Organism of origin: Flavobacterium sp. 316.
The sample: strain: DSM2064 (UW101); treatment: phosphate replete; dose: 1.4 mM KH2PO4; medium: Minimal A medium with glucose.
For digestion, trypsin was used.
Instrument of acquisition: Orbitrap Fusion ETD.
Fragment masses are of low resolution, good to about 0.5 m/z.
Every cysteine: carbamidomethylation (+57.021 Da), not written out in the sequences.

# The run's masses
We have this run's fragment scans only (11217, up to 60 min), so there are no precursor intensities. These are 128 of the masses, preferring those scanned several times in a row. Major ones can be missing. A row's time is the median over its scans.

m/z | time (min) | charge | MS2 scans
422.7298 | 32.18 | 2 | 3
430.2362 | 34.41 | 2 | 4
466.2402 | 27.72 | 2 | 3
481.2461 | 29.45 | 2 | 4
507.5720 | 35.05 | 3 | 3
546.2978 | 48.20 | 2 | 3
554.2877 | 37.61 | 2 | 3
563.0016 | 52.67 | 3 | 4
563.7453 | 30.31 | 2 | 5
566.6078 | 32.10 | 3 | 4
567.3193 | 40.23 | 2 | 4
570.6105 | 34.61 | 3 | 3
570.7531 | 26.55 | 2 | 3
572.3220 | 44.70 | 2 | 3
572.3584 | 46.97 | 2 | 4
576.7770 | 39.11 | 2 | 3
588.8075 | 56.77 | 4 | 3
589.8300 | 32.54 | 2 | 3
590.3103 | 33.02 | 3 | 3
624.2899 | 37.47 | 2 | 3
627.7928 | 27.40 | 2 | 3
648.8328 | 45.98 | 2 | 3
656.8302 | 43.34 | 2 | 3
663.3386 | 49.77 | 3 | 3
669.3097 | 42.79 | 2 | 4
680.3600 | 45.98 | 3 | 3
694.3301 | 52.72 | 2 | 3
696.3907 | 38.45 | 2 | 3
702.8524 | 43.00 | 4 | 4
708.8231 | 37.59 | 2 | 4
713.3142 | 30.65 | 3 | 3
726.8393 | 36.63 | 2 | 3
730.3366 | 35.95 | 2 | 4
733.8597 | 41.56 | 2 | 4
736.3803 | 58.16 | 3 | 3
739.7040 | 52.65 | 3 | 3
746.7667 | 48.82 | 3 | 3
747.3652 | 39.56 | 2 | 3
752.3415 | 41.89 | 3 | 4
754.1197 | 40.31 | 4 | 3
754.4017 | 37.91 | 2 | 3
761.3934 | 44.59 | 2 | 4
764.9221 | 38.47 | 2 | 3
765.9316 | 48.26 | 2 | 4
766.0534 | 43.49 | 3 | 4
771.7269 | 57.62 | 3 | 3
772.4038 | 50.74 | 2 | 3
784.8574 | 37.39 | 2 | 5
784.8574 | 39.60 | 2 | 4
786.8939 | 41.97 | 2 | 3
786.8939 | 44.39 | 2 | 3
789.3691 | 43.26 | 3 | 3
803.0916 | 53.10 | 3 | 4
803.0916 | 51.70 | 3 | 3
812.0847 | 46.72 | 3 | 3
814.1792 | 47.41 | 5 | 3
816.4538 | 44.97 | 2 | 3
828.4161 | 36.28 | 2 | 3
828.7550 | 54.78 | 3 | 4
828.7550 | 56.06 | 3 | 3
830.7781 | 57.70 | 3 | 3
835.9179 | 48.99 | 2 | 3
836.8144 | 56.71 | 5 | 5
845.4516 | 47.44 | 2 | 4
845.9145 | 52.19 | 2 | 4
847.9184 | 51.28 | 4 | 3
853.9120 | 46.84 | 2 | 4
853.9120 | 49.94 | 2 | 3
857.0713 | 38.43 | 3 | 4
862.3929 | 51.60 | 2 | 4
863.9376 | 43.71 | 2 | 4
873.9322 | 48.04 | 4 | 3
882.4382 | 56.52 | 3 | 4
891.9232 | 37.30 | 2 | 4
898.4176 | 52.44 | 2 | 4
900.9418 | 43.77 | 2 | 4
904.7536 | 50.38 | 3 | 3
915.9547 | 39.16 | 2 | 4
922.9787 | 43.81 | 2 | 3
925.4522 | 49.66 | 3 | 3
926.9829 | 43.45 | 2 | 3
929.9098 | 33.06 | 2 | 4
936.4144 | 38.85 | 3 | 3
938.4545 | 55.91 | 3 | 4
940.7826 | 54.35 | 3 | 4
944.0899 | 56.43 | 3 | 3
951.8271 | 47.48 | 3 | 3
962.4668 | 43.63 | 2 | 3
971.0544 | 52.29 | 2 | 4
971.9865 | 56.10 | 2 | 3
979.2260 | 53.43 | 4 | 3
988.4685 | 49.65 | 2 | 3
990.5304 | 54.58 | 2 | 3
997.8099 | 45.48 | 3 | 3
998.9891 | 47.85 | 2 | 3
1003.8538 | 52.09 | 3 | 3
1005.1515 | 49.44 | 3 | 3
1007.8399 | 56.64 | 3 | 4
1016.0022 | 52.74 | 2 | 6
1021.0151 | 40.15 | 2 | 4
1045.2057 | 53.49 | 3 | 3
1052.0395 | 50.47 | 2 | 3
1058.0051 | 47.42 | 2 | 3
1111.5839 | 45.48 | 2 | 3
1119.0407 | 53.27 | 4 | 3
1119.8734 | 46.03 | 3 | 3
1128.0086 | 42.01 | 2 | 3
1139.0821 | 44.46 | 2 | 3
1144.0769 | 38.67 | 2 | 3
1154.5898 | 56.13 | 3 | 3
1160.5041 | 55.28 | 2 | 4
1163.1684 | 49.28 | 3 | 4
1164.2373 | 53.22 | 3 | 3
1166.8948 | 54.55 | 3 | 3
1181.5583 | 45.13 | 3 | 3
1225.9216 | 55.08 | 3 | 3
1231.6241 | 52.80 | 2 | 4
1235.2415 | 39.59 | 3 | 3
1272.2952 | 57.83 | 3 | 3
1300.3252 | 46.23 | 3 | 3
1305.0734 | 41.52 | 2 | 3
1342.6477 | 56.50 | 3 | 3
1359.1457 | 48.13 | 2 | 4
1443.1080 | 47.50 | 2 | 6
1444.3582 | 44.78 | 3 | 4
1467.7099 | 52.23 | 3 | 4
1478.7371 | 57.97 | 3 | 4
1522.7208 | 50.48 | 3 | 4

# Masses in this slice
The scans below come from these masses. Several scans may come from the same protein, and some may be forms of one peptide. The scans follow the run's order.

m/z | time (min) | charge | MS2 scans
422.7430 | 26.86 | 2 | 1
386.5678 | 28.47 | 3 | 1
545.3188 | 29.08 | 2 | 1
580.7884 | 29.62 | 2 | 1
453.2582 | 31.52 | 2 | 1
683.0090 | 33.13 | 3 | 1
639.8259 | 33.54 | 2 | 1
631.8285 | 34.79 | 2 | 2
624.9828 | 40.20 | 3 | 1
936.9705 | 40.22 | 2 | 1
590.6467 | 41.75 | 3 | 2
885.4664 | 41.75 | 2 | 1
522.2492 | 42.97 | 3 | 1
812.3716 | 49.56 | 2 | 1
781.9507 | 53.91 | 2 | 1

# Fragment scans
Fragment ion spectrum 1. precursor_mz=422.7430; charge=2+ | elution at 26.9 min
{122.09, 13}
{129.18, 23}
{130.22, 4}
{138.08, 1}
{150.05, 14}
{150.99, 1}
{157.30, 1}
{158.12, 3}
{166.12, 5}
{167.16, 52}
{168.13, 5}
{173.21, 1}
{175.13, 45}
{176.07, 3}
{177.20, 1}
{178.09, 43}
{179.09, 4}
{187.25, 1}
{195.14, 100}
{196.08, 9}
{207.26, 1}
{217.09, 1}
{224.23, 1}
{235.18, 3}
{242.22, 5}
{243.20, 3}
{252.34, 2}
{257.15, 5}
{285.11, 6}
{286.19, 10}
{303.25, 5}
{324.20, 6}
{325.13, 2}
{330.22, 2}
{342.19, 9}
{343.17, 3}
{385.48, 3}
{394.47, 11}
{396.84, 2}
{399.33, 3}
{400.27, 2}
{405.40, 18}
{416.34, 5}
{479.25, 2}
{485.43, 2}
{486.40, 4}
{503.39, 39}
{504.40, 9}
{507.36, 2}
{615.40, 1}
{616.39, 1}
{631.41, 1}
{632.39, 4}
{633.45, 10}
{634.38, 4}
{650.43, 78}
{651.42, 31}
Proposed peptide: GHFSIKR
Assignment confidence: 50%
Close rivals: GHFSLKR 50%
These differ only by I and L, which have the same mass.
Protein: T9SS type B sorting domain-containing protein (UN65_03245, A0AAI8CGF5, Flavobacterium columnare)
Annotation, assuming the first: [(175.13, "y1 +R"), (303.25, "y2 +K"), (416.34, "y3 +I"), (503.39, "y4 +S"), (650.43, "y5 +F"), (394.47, "y6^2 +H"), (195.14, "b2 +GH"), (342.19, "b3 +F"), (158.12, "y1-17"), (286.19, "y2-17"), (399.33, "y3-17"), (486.40, "y4-17"), (632.39, "y5-18"), (633.45, "y5-17"), (324.20, "b3-18"), (167.16, "a2"), (504.40, "y4 M+1"), (634.38, "y5-17 M+1"), (651.42, "y5 M+1")]

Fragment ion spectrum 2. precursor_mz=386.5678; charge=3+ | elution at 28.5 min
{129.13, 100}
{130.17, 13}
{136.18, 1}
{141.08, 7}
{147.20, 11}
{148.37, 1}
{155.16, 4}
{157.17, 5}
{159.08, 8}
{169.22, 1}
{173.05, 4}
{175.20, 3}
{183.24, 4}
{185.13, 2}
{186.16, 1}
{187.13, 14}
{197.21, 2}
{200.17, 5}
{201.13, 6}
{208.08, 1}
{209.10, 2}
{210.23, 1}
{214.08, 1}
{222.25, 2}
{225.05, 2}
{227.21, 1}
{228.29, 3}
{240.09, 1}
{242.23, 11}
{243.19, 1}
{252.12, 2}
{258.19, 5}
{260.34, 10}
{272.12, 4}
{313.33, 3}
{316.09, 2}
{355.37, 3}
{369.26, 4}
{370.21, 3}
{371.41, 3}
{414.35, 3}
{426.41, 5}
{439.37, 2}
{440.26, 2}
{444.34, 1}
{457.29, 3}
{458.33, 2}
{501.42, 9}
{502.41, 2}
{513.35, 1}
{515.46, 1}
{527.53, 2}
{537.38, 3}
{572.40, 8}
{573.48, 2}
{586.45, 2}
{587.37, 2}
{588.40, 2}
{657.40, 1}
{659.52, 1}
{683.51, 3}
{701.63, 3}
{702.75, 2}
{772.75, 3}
Proposed peptide: AKADAEALKIK
Assignment confidence: 90%
Protein: Protein involved in gliding motility SprD (SAMN02927916_0929, A0ABY0LC92, Flavobacterium anhuiense)
Annotation: [(147.20, "y1 +K"), (260.34, "y2 +I"), (501.42, "y4 +LK"), (572.40, "y5 +A"), (701.63, "y6 +E"), (200.17, "b2 +AK"), (457.29, "b5 +ADA"), (586.45, "b6 +E"), (657.40, "b7 +A"), (129.13, "y1-18"), (242.23, "y2-18"), (683.51, "y6-18"), (369.26, "b4-17"), (502.41, "y4 M+1"), (573.48, "y5 M+1")]

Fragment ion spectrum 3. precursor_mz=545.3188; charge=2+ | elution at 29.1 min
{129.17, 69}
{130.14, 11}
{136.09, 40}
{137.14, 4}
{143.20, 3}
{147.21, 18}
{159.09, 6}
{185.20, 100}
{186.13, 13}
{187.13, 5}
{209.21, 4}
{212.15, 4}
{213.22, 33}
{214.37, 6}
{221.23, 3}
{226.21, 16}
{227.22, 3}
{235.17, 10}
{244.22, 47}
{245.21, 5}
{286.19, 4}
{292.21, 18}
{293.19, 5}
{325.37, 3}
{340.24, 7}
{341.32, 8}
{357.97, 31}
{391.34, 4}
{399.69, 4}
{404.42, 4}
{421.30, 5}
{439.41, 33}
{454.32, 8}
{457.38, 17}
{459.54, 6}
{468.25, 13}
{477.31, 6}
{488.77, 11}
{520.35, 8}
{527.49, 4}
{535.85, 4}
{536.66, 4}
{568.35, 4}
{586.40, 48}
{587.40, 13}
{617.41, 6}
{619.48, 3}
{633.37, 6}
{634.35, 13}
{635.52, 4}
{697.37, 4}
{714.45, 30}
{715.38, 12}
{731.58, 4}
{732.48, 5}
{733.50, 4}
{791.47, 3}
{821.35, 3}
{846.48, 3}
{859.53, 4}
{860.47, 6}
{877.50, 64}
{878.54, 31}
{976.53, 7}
Proposed peptide: LVYKEVNPK
Assignment confidence: 99%
Protein: Oxidoreductase (SAMN02927916_2770, A0ABY0LTZ2, Flavobacterium anhuiense)
Annotation: [(147.21, "y1 +K"), (244.22, "y2 +P"), (457.38, "y4 +VN"), (586.40, "y5 +E"), (714.45, "y6 +K"), (357.97, "y6^2"), (877.50, "y7 +Y"), (439.41, "y7^2"), (976.53, "y8 +V"), (488.77, "y8^2"), (213.22, "b2 +LV"), (633.37, "b5 +YKE"), (732.48, "b6 +V"), (846.48, "b7 +N"), (129.17, "y1-18"), (226.21, "y2-18"), (340.24, "y3-18"), (341.32, "y3-17"), (568.35, "y5-18"), (697.37, "y6-17"), (859.53, "y7-18"), (860.47, "y7-17"), (185.20, "a2"), (136.09, "Y immonium"), (587.40, "y5 M+1"), (715.38, "y6 M+1"), (878.54, "y7 M+1")]

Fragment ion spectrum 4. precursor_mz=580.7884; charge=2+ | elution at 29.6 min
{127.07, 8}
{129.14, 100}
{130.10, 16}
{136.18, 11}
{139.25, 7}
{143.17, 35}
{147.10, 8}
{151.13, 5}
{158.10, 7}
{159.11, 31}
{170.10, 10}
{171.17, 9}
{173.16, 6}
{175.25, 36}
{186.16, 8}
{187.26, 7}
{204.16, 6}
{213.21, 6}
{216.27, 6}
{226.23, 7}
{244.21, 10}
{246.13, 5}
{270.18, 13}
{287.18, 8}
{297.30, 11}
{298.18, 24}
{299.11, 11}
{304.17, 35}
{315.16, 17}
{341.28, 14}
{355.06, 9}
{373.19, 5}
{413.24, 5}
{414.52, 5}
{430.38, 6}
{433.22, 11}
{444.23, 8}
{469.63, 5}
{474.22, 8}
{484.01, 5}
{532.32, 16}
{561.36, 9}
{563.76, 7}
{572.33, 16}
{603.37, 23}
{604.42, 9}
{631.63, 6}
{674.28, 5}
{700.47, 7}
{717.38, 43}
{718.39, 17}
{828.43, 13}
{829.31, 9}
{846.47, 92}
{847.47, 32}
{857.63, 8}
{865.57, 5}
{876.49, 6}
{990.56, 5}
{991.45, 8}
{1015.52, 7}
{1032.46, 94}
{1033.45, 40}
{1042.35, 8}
Proposed peptide: KWENAVEER
Assignment confidence: 99%
Protein: Phosphoribosylformylglycinamidine synthase (purL, A0A444W5F8, Flavobacterium anhuiense)
Annotation: [(175.25, "y1 +R"), (304.17, "y2 +E"), (433.22, "y3 +E"), (532.32, "y4 +V"), (603.37, "y5 +A"), (717.38, "y6 +N"), (846.47, "y7 +E"), (1032.46, "y8 +W"), (315.16, "b2 +KW"), (444.23, "b3 +E"), (158.10, "y1-17"), (828.43, "y7-18"), (1015.52, "y8-17"), (297.30, "b2-18"), (298.18, "b2-17"), (287.18, "a2 or y2-17"), (159.11, "W immonium"), (604.42, "y5 M+1"), (718.39, "y6 M+1"), (829.31, "y7-18 M+1"), (847.47, "y7 M+1"), (1033.45, "y8 M+1")]

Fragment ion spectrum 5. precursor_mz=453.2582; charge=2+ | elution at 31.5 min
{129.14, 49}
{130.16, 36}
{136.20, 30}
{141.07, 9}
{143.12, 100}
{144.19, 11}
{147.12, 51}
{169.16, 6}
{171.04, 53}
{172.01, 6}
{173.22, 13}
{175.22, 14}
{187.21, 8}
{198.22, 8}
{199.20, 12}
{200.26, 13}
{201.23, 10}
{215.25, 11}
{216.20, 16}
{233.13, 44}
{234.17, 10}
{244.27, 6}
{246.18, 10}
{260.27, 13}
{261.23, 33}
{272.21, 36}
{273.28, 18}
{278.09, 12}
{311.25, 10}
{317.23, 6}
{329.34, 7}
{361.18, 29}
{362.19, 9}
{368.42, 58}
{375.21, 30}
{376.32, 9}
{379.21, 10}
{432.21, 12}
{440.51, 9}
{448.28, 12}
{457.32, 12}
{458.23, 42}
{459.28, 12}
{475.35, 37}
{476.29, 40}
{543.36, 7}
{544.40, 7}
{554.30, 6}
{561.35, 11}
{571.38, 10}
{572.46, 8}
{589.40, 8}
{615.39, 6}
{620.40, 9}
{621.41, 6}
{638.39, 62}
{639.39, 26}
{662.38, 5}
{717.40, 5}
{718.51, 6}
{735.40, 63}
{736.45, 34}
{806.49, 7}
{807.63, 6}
Proposed peptide: no reliable match

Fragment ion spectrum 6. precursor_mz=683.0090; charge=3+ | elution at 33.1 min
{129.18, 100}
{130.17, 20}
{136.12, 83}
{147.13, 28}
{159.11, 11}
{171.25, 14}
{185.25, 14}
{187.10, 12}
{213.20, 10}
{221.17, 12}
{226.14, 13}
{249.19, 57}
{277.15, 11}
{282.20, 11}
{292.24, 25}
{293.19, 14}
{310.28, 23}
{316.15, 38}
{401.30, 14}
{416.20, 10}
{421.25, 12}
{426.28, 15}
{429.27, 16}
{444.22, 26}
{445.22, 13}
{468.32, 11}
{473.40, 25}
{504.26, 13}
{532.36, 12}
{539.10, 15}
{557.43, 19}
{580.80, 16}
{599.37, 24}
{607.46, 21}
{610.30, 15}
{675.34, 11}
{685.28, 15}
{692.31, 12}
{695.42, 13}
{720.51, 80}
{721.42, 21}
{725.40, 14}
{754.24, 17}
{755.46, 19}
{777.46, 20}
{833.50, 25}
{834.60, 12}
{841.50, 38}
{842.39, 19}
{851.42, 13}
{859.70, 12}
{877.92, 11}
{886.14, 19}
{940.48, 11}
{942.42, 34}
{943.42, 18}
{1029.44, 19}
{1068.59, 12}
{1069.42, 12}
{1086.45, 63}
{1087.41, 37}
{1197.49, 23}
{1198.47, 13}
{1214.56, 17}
Proposed peptide: IYKSDLIQGSTSGSHYYK
Assignment confidence: 99%
Protein: CARDB domain-containing protein (BB050_01969, A0AAC9CZG4, Flavobacterium anhuiense)
Annotation: [(147.13, "y1 +K"), (310.28, "y2 +Y"), (473.40, "y3 +Y"), (610.30, "y4 +H"), (754.24, "y6 +GS"), (841.50, "y7 +S"), (421.25, "y7^2"), (942.42, "y8 +T"), (1029.44, "y9 +S"), (1086.45, "y10 +G"), (1214.56, "y11 +Q"), (886.14, "y16^2"), (277.15, "b2 +IY"), (607.46, "b5 +KSD"), (720.51, "b6 +L"), (833.50, "b7 +I"), (129.18, "y1-18"), (292.24, "y2-18"), (249.19, "a2"), (136.12, "Y immonium"), (721.42, "b6 M+1"), (834.60, "b7 M+1"), (842.39, "y7 M+1"), (943.42, "y8 M+1"), (1087.41, "y10 M+1")]

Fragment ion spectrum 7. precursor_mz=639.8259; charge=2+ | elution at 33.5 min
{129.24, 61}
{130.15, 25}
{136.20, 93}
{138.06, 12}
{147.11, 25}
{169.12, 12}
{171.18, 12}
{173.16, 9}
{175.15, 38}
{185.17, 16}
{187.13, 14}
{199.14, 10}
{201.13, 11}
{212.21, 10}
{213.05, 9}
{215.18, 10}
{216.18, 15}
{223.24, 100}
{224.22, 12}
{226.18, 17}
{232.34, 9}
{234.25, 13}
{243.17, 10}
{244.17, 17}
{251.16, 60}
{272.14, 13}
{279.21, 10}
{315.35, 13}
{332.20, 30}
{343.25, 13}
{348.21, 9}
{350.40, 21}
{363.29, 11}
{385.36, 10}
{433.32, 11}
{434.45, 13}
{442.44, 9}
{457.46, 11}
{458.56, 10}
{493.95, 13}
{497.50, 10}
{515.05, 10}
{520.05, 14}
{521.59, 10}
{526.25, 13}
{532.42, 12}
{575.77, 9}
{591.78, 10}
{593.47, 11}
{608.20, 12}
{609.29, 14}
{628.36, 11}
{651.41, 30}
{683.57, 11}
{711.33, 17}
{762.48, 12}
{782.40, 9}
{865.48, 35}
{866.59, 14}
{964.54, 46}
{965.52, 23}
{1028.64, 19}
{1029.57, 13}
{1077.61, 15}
Proposed peptide: HLVM(ox)MPHIER
Assignment confidence: 95%
Protein: Phosphoribosylformylglycinamidine synthase (purL, A0A444W5F8, Flavobacterium anhuiense)
Annotation: [(175.15, "y1 +R"), (651.41, "y5"), (782.40, "y6 +M"), (1028.64, "y8 +VM(ox)"), (251.16, "b2 +HL"), (350.40, "b3 +V"), (628.36, "b5 +M(ox)M"), (332.20, "b3-18"), (223.24, "a2"), (1029.57, "y8 M+1")]

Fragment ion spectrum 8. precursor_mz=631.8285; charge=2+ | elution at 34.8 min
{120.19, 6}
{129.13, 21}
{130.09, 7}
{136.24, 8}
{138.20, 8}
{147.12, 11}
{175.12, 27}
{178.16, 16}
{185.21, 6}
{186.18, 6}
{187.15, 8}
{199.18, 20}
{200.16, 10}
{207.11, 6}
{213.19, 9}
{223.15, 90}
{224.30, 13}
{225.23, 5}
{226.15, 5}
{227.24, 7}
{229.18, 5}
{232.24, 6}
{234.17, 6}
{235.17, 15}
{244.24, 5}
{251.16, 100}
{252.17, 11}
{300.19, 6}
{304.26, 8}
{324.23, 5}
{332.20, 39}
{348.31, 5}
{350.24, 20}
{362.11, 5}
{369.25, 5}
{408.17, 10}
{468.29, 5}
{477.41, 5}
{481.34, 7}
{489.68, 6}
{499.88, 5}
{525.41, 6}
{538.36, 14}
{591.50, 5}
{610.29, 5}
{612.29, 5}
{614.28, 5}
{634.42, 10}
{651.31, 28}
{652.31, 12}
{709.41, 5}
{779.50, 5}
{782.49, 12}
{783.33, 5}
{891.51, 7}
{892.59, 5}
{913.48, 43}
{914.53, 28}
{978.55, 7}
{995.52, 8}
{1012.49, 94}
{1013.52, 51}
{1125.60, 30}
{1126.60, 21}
Relative to scan 7, the neutral mass is about 15.99 Da lighter. Shared peaks include that scan's b2, b3, y1, y5 and y6. Moved by the same mass: that scan's b5 to 612.29, y8 to 1012.49.
Proposed peptide: HLVMMPHIER
Assignment confidence: 99%
Protein: Phosphoribosylformylglycinamidine synthase (purL, A0A444W5F8, Flavobacterium anhuiense)
Annotation: [(175.12, "y1 +R"), (304.26, "y2 +E"), (651.31, "y5 +PHI"), (782.49, "y6 +M"), (913.48, "y7 +M"), (1012.49, "y8 +V"), (1125.60, "y9 +L"), (251.16, "b2 +HL"), (350.24, "b3 +V"), (481.34, "b4 +M"), (612.29, "b5 +M"), (709.41, "b6 +P"), (634.42, "y5-17"), (995.52, "y8-17"), (234.17, "b2-17"), (332.20, "b3-18"), (223.15, "a2"), (652.31, "y5 M+1"), (783.33, "y6 M+1"), (914.53, "y7 M+1"), (1013.52, "y8 M+1"), (1126.60, "y9 M+1")]

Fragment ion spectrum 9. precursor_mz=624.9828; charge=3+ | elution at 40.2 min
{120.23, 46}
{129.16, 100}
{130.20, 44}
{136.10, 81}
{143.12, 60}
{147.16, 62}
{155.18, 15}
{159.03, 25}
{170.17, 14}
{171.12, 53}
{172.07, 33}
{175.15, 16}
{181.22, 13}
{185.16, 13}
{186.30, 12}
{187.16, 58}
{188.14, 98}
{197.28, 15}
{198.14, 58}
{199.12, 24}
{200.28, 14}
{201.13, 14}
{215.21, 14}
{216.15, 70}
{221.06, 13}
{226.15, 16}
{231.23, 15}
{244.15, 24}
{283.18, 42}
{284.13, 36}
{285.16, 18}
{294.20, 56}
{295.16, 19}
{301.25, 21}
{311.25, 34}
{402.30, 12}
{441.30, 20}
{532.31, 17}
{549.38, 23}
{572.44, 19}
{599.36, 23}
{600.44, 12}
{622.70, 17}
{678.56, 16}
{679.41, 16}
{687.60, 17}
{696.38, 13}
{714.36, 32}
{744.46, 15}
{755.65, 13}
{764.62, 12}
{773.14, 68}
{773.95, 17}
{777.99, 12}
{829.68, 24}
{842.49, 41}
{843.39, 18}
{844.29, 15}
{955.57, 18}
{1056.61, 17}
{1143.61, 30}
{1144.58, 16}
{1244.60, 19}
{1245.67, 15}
Proposed peptide: NTIGNETSTIKDASFFK
Assignment confidence: 99%
Protein: Phosphoribosylformylglycinamidine synthase (purL, A0A444W5F8, Flavobacterium anhuiense)
Annotation: [(147.16, "y1 +K"), (294.20, "y2 +F"), (441.30, "y3 +F"), (599.36, "y5 +AS"), (714.36, "y6 +D"), (842.49, "y7 +K"), (955.57, "y8 +I"), (1056.61, "y9 +T"), (1143.61, "y10 +S"), (572.44, "y10^2"), (1244.60, "y11 +T"), (687.60, "y12^2 +E"), (744.46, "y13^2 +N"), (773.14, "y14^2 +G"), (829.68, "y15^2 +I"), (216.15, "b2 +NT"), (129.16, "y1-18"), (696.38, "y6-18"), (678.56, "y12-18^2"), (198.14, "b2-18"), (311.25, "b3-18"), (188.14, "a2"), (301.25, "a3"), (120.23, "F immonium"), (600.44, "y5 M+1"), (843.39, "y7 M+1"), (1144.58, "y10 M+1"), (1245.67, "y11 M+1")]

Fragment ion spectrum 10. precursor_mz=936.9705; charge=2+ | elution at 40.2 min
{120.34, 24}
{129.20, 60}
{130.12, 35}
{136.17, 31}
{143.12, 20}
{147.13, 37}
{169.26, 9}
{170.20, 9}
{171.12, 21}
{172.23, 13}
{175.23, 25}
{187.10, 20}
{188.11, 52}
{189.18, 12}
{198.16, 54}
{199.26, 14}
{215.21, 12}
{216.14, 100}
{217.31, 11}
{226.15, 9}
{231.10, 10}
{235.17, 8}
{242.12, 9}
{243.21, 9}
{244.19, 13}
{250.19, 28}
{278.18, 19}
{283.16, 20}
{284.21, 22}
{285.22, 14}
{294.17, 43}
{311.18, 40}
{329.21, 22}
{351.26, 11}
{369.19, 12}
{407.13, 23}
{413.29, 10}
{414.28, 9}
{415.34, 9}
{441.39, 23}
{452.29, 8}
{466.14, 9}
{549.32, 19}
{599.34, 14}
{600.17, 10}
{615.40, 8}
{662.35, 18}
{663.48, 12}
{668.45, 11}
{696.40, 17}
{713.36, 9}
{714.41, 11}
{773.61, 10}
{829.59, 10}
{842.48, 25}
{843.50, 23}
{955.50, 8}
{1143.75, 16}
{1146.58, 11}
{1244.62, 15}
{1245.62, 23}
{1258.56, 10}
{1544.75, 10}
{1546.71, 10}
Same neutral mass as scan 9, at another charge and at about the same time. Recurring here: that scan's y3, y5, y6, y7, y8, y10, y11 and y15^2.
Proposed peptide: NTIGNETSTIKDASFFK
Assignment confidence: 99%
Protein: Phosphoribosylformylglycinamidine synthase (purL, A0A444W5F8, Flavobacterium anhuiense)
Annotation: [(147.13, "y1 +K"), (294.17, "y2 +F"), (441.39, "y3 +F"), (599.34, "y5 +AS"), (714.41, "y6 +D"), (842.48, "y7 +K"), (955.50, "y8 +I"), (1143.75, "y10 +ST"), (1244.62, "y11 +T"), (1544.75, "y14 +GNE"), (829.59, "y15^2 +I"), (216.14, "b2 +NT"), (329.21, "b3 +I"), (129.20, "y1-18"), (696.40, "y6-18"), (198.16, "b2-18"), (311.18, "b3-18"), (369.19, "b4-17"), (713.36, "b7-17"), (188.11, "a2")]

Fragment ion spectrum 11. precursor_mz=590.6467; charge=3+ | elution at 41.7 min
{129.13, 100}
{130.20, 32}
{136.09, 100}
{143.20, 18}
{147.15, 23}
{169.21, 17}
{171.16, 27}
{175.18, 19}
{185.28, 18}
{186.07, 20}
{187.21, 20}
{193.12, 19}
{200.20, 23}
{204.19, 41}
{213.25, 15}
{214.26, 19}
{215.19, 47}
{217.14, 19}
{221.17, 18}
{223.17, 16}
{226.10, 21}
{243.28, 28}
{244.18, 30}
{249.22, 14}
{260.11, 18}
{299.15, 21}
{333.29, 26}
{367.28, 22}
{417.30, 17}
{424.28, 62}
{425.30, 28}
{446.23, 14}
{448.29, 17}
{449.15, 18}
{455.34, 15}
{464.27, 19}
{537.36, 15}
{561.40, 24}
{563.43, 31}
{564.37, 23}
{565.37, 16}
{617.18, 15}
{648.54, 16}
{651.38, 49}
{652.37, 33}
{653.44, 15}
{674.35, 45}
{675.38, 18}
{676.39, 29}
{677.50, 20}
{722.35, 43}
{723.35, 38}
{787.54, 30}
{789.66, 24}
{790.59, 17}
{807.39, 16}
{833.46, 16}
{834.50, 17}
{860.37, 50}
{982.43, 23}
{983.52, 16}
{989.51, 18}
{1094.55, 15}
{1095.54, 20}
Proposed peptide: IGYDKVIMQAGGIGYGK
Assignment confidence: 98%
Protein: Phosphoribosylformylglycinamidine synthase (purL, A0A444W5F8, Flavobacterium anhuiense)
Annotation: [(147.15, "y1 +K"), (204.19, "y2 +G"), (367.28, "y3 +Y"), (424.28, "y4 +G"), (537.36, "y5 +I"), (651.38, "y7 +GG"), (722.35, "y8 +A"), (1094.55, "y11 +IMQ"), (171.16, "b2 +IG"), (449.15, "b4 +YD"), (676.39, "b6 +KV"), (674.35, "b13^2"), (129.13, "y1-18"), (833.46, "y9-17"), (143.20, "a2"), (136.09, "Y immonium")]

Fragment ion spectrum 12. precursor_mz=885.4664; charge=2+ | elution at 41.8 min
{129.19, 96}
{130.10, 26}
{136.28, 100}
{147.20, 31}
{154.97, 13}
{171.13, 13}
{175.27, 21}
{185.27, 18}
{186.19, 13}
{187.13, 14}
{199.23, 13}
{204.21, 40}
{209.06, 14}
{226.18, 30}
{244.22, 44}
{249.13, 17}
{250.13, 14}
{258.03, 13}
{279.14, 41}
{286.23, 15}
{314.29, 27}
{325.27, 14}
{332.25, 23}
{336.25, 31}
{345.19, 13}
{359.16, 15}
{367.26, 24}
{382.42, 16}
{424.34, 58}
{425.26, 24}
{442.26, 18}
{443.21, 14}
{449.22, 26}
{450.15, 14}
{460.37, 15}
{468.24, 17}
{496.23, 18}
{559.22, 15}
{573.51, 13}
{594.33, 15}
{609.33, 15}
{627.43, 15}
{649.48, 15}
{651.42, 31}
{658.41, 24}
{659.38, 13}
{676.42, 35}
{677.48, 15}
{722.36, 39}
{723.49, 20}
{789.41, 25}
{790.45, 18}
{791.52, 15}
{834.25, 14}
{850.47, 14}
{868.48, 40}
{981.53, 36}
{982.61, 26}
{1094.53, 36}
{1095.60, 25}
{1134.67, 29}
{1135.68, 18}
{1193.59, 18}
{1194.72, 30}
The same neutral mass as scan 11, in a different charge state and at about the same time. The peaks in common include that scan's b6, y1, y2, y3, y4, y7, y8 and y11.
Proposed peptide: IGYDKVIMQAGGIGYGK
Assignment confidence: 99%
Protein: Phosphoribosylformylglycinamidine synthase (purL, A0A444W5F8, Flavobacterium anhuiense)
Annotation: [(147.20, "y1 +K"), (204.21, "y2 +G"), (367.26, "y3 +Y"), (424.34, "y4 +G"), (594.33, "y6 +GI"), (651.42, "y7 +G"), (722.36, "y8 +A"), (850.47, "y9 +Q"), (981.53, "y10 +M"), (1094.53, "y11 +I"), (1193.59, "y12 +V"), (171.13, "b2 +IG"), (449.22, "b4 +YD"), (676.42, "b6 +KV"), (789.41, "b7 +I"), (129.19, "y1-18"), (187.13, "y2-17"), (658.41, "b6-18"), (136.28, "Y immonium"), (677.48, "b6 M+1"), (723.49, "y8 M+1"), (982.61, "y10 M+1"), (1095.60, "y11 M+1")]

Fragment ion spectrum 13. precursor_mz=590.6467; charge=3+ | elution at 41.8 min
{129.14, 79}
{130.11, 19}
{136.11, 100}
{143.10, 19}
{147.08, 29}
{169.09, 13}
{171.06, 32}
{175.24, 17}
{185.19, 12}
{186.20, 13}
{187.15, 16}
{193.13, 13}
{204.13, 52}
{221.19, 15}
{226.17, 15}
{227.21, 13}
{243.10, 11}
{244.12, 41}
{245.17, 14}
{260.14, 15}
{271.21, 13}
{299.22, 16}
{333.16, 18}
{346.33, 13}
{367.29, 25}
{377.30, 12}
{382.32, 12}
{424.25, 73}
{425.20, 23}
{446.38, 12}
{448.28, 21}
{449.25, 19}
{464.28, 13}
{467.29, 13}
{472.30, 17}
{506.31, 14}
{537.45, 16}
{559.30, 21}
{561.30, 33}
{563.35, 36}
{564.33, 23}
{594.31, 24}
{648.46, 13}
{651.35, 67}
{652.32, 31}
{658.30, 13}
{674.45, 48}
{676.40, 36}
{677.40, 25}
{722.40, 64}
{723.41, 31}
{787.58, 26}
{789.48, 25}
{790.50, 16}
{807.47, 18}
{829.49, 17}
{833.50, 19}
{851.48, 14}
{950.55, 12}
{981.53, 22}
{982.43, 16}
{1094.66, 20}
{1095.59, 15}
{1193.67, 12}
Same precursor as scan 11 and at about the same time. Recurring here: scan 11's y1, y2, y3, y4, y5, y7, y8 and y11.
Proposed peptide: IGYDKVIMQAGGIGYGK
Assignment confidence: 99%
Protein: Phosphoribosylformylglycinamidine synthase (purL, A0A444W5F8, Flavobacterium anhuiense)
Annotation: [(147.08, "y1 +K"), (204.13, "y2 +G"), (367.29, "y3 +Y"), (424.25, "y4 +G"), (537.45, "y5 +I"), (594.31, "y6 +G"), (651.35, "y7 +G"), (722.40, "y8 +A"), (981.53, "y10 +MQ"), (1094.66, "y11 +I"), (1193.67, "y12 +V"), (171.06, "b2 +IG"), (676.40, "b6"), (789.48, "b7 +I"), (129.14, "y1-18"), (187.15, "y2-17"), (559.30, "b5-18"), (658.30, "b6-18"), (143.10, "a2"), (136.11, "Y immonium"), (425.20, "y4 M+1"), (652.32, "y7 M+1"), (723.41, "y8 M+1"), (790.50, "b7 M+1"), (982.43, "y10 M+1"), (1095.59, "y11 M+1")]

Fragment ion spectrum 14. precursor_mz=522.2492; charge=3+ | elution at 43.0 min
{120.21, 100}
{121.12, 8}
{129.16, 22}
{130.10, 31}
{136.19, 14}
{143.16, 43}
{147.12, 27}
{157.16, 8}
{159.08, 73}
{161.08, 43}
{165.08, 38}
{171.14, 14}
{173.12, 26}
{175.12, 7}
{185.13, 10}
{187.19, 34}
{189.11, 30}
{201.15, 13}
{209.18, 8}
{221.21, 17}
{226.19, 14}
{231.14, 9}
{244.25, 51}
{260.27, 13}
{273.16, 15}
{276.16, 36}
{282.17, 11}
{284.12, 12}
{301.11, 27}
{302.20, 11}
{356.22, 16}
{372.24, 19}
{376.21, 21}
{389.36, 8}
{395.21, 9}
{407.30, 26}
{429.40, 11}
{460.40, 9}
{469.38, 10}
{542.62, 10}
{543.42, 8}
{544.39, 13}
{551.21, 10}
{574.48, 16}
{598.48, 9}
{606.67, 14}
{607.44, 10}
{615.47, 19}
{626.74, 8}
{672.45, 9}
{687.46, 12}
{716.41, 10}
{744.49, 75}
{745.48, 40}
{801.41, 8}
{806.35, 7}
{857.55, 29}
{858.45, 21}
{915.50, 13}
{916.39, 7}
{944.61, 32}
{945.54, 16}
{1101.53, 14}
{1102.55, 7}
Proposed peptide: STFQWNWAHYPK
Assignment confidence: 99%
Protein: Phosphoribosylformylglycinamidine synthase (purL, A0A444W5F8, Flavobacterium anhuiense)
Annotation: [(147.12, "y1 +K"), (244.25, "y2 +P"), (407.30, "y3 +Y"), (544.39, "y4 +H"), (801.41, "y6 +WA"), (915.50, "y7 +N"), (1101.53, "y8 +W"), (551.21, "y8^2"), (189.11, "b2 +ST"), (129.16, "y1-18"), (130.10, "y1-17"), (226.19, "y2-18"), (171.14, "b2-18"), (161.08, "a2"), (615.47, "y5 or y9^2"), (120.21, "F immonium"), (136.19, "Y immonium"), (159.08, "W immonium"), (916.39, "y7 M+1"), (1102.55, "y8 M+1")]

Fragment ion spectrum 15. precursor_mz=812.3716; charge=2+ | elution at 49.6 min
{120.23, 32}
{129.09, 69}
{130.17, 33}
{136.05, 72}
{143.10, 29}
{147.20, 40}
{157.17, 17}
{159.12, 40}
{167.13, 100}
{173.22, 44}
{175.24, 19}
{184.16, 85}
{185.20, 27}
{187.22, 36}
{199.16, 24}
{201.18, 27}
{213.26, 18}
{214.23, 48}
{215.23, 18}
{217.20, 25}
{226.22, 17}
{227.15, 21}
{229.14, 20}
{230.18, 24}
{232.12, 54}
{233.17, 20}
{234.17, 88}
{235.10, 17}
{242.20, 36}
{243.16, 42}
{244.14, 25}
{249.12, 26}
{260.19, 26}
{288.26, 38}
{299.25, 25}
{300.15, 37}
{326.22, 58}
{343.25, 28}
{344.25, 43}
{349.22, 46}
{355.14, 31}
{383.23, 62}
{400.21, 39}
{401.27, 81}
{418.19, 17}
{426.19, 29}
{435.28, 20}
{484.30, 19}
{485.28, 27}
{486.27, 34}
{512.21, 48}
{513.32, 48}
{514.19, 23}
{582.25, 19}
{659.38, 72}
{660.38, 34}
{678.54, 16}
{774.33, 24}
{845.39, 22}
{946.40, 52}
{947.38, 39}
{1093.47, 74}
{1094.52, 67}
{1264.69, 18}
Proposed peptide: QMTGIFTADFYDSK
Assignment confidence: 99%
Protein: Oxidoreductase (SAMN02927916_2770, A0ABY0LTZ2, Flavobacterium anhuiense)
Annotation: [(147.20, "y1 +K"), (234.17, "y2 +S"), (349.22, "y3 +D"), (512.21, "y4 +Y"), (659.38, "y5 +F"), (774.33, "y6 +D"), (845.39, "y7 +A"), (946.40, "y8 +T"), (1093.47, "y9 +F"), (260.19, "b2 +QM"), (418.19, "b4 +TG"), (678.54, "b6 +IF"), (129.09, "y1-18"), (217.20, "y2-17"), (242.20, "b2-18"), (343.25, "b3-18"), (400.21, "b4-18"), (513.32, "b5-18"), (232.12, "a2"), (120.23, "F immonium"), (136.05, "Y immonium"), (660.38, "y5 M+1"), (947.38, "y8 M+1")]

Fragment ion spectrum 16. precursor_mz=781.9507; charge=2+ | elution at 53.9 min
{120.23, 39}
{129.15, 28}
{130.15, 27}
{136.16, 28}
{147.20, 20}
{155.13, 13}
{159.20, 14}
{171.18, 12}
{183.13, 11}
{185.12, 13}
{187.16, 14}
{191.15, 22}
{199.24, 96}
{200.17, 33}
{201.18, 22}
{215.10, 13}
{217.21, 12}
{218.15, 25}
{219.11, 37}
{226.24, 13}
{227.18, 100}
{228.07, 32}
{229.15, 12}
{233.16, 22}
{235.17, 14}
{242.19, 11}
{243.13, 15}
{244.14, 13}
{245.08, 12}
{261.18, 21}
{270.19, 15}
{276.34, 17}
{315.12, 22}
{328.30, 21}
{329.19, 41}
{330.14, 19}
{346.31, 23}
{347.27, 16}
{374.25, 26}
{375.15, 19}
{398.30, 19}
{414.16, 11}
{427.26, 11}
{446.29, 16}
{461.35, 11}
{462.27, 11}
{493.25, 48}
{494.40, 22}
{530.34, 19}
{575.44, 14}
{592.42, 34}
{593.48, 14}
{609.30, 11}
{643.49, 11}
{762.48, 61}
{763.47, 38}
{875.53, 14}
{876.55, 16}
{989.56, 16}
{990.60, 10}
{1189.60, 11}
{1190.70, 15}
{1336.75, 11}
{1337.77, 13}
Proposed peptide: ILFAENIGIVFQAK
Assignment confidence: 99%
Protein: Phosphoribosylformylglycinamidine synthase (purL, A0A444W5F8, Flavobacterium anhuiense)
Annotation: [(147.20, "y1 +K"), (218.15, "y2 +A"), (493.25, "y4 +FQ"), (592.42, "y5 +V"), (762.48, "y7 +GI"), (875.53, "y8 +I"), (989.56, "y9 +N"), (1189.60, "y11 +AE"), (1336.75, "y12 +F"), (227.18, "b2 +IL"), (374.25, "b3 +F"), (129.15, "y1-18"), (328.30, "y3-18"), (329.19, "y3-17"), (427.26, "b4-18"), (199.24, "a2"), (346.31, "a3 or y3"), (120.23, "F immonium"), (593.48, "y5 M+1"), (763.47, "y7 M+1"), (990.60, "y9 M+1")]

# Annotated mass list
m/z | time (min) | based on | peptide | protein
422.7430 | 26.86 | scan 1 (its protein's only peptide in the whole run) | GHFSIKR (I or L uncertain) | T9SS type B sorting domain-containing protein (A0AAI8CGF5) (rests on one peptide)
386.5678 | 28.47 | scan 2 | AKADAEALKIK | Protein involved in gliding motility SprD (A0ABY0LC92)
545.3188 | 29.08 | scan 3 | LVYKEVNPK | Oxidoreductase (A0ABY0LTZ2)
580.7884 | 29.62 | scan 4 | KWENAVEER | purL
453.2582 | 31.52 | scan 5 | unlabelled | -
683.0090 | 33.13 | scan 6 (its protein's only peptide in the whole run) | IYKSDLIQGSTSGSHYYK | CARDB domain-containing protein (A0AAC9CZG4) (rests on one peptide)
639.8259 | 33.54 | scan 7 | HLVM(ox)MPHIER | purL
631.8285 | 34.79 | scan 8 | HLVMMPHIER | purL
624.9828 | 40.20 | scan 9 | NTIGNETSTIKDASFFK | purL
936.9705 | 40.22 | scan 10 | NTIGNETSTIKDASFFK | purL
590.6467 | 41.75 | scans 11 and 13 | IGYDKVIMQAGGIGYGK | purL
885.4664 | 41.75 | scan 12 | IGYDKVIMQAGGIGYGK | purL
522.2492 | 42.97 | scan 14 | STFQWNWAHYPK | purL
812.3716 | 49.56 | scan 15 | QMTGIFTADFYDSK | Oxidoreductase (A0ABY0LTZ2)
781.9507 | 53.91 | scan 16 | ILFAENIGIVFQAK | purL

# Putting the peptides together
- Scans 3 and 15: 2 peptides of Oxidoreductase (SAMN02927916_2770, A0ABY0LTZ2, Flavobacterium anhuiense). These scans cover residues 123-131 and 233-246 of its 353 residues.
- Scans 4, 7, 8, 9, 10, 11, 12, 13, 14 and 16: 6 peptides of Phosphoribosylformylglycinamidine synthase (purL, A0A444W5F8, Flavobacterium anhuiense). These scans cover residues 300-308, 354-370, 790-806, 863-876 and 1173-1194 of its 1217 residues.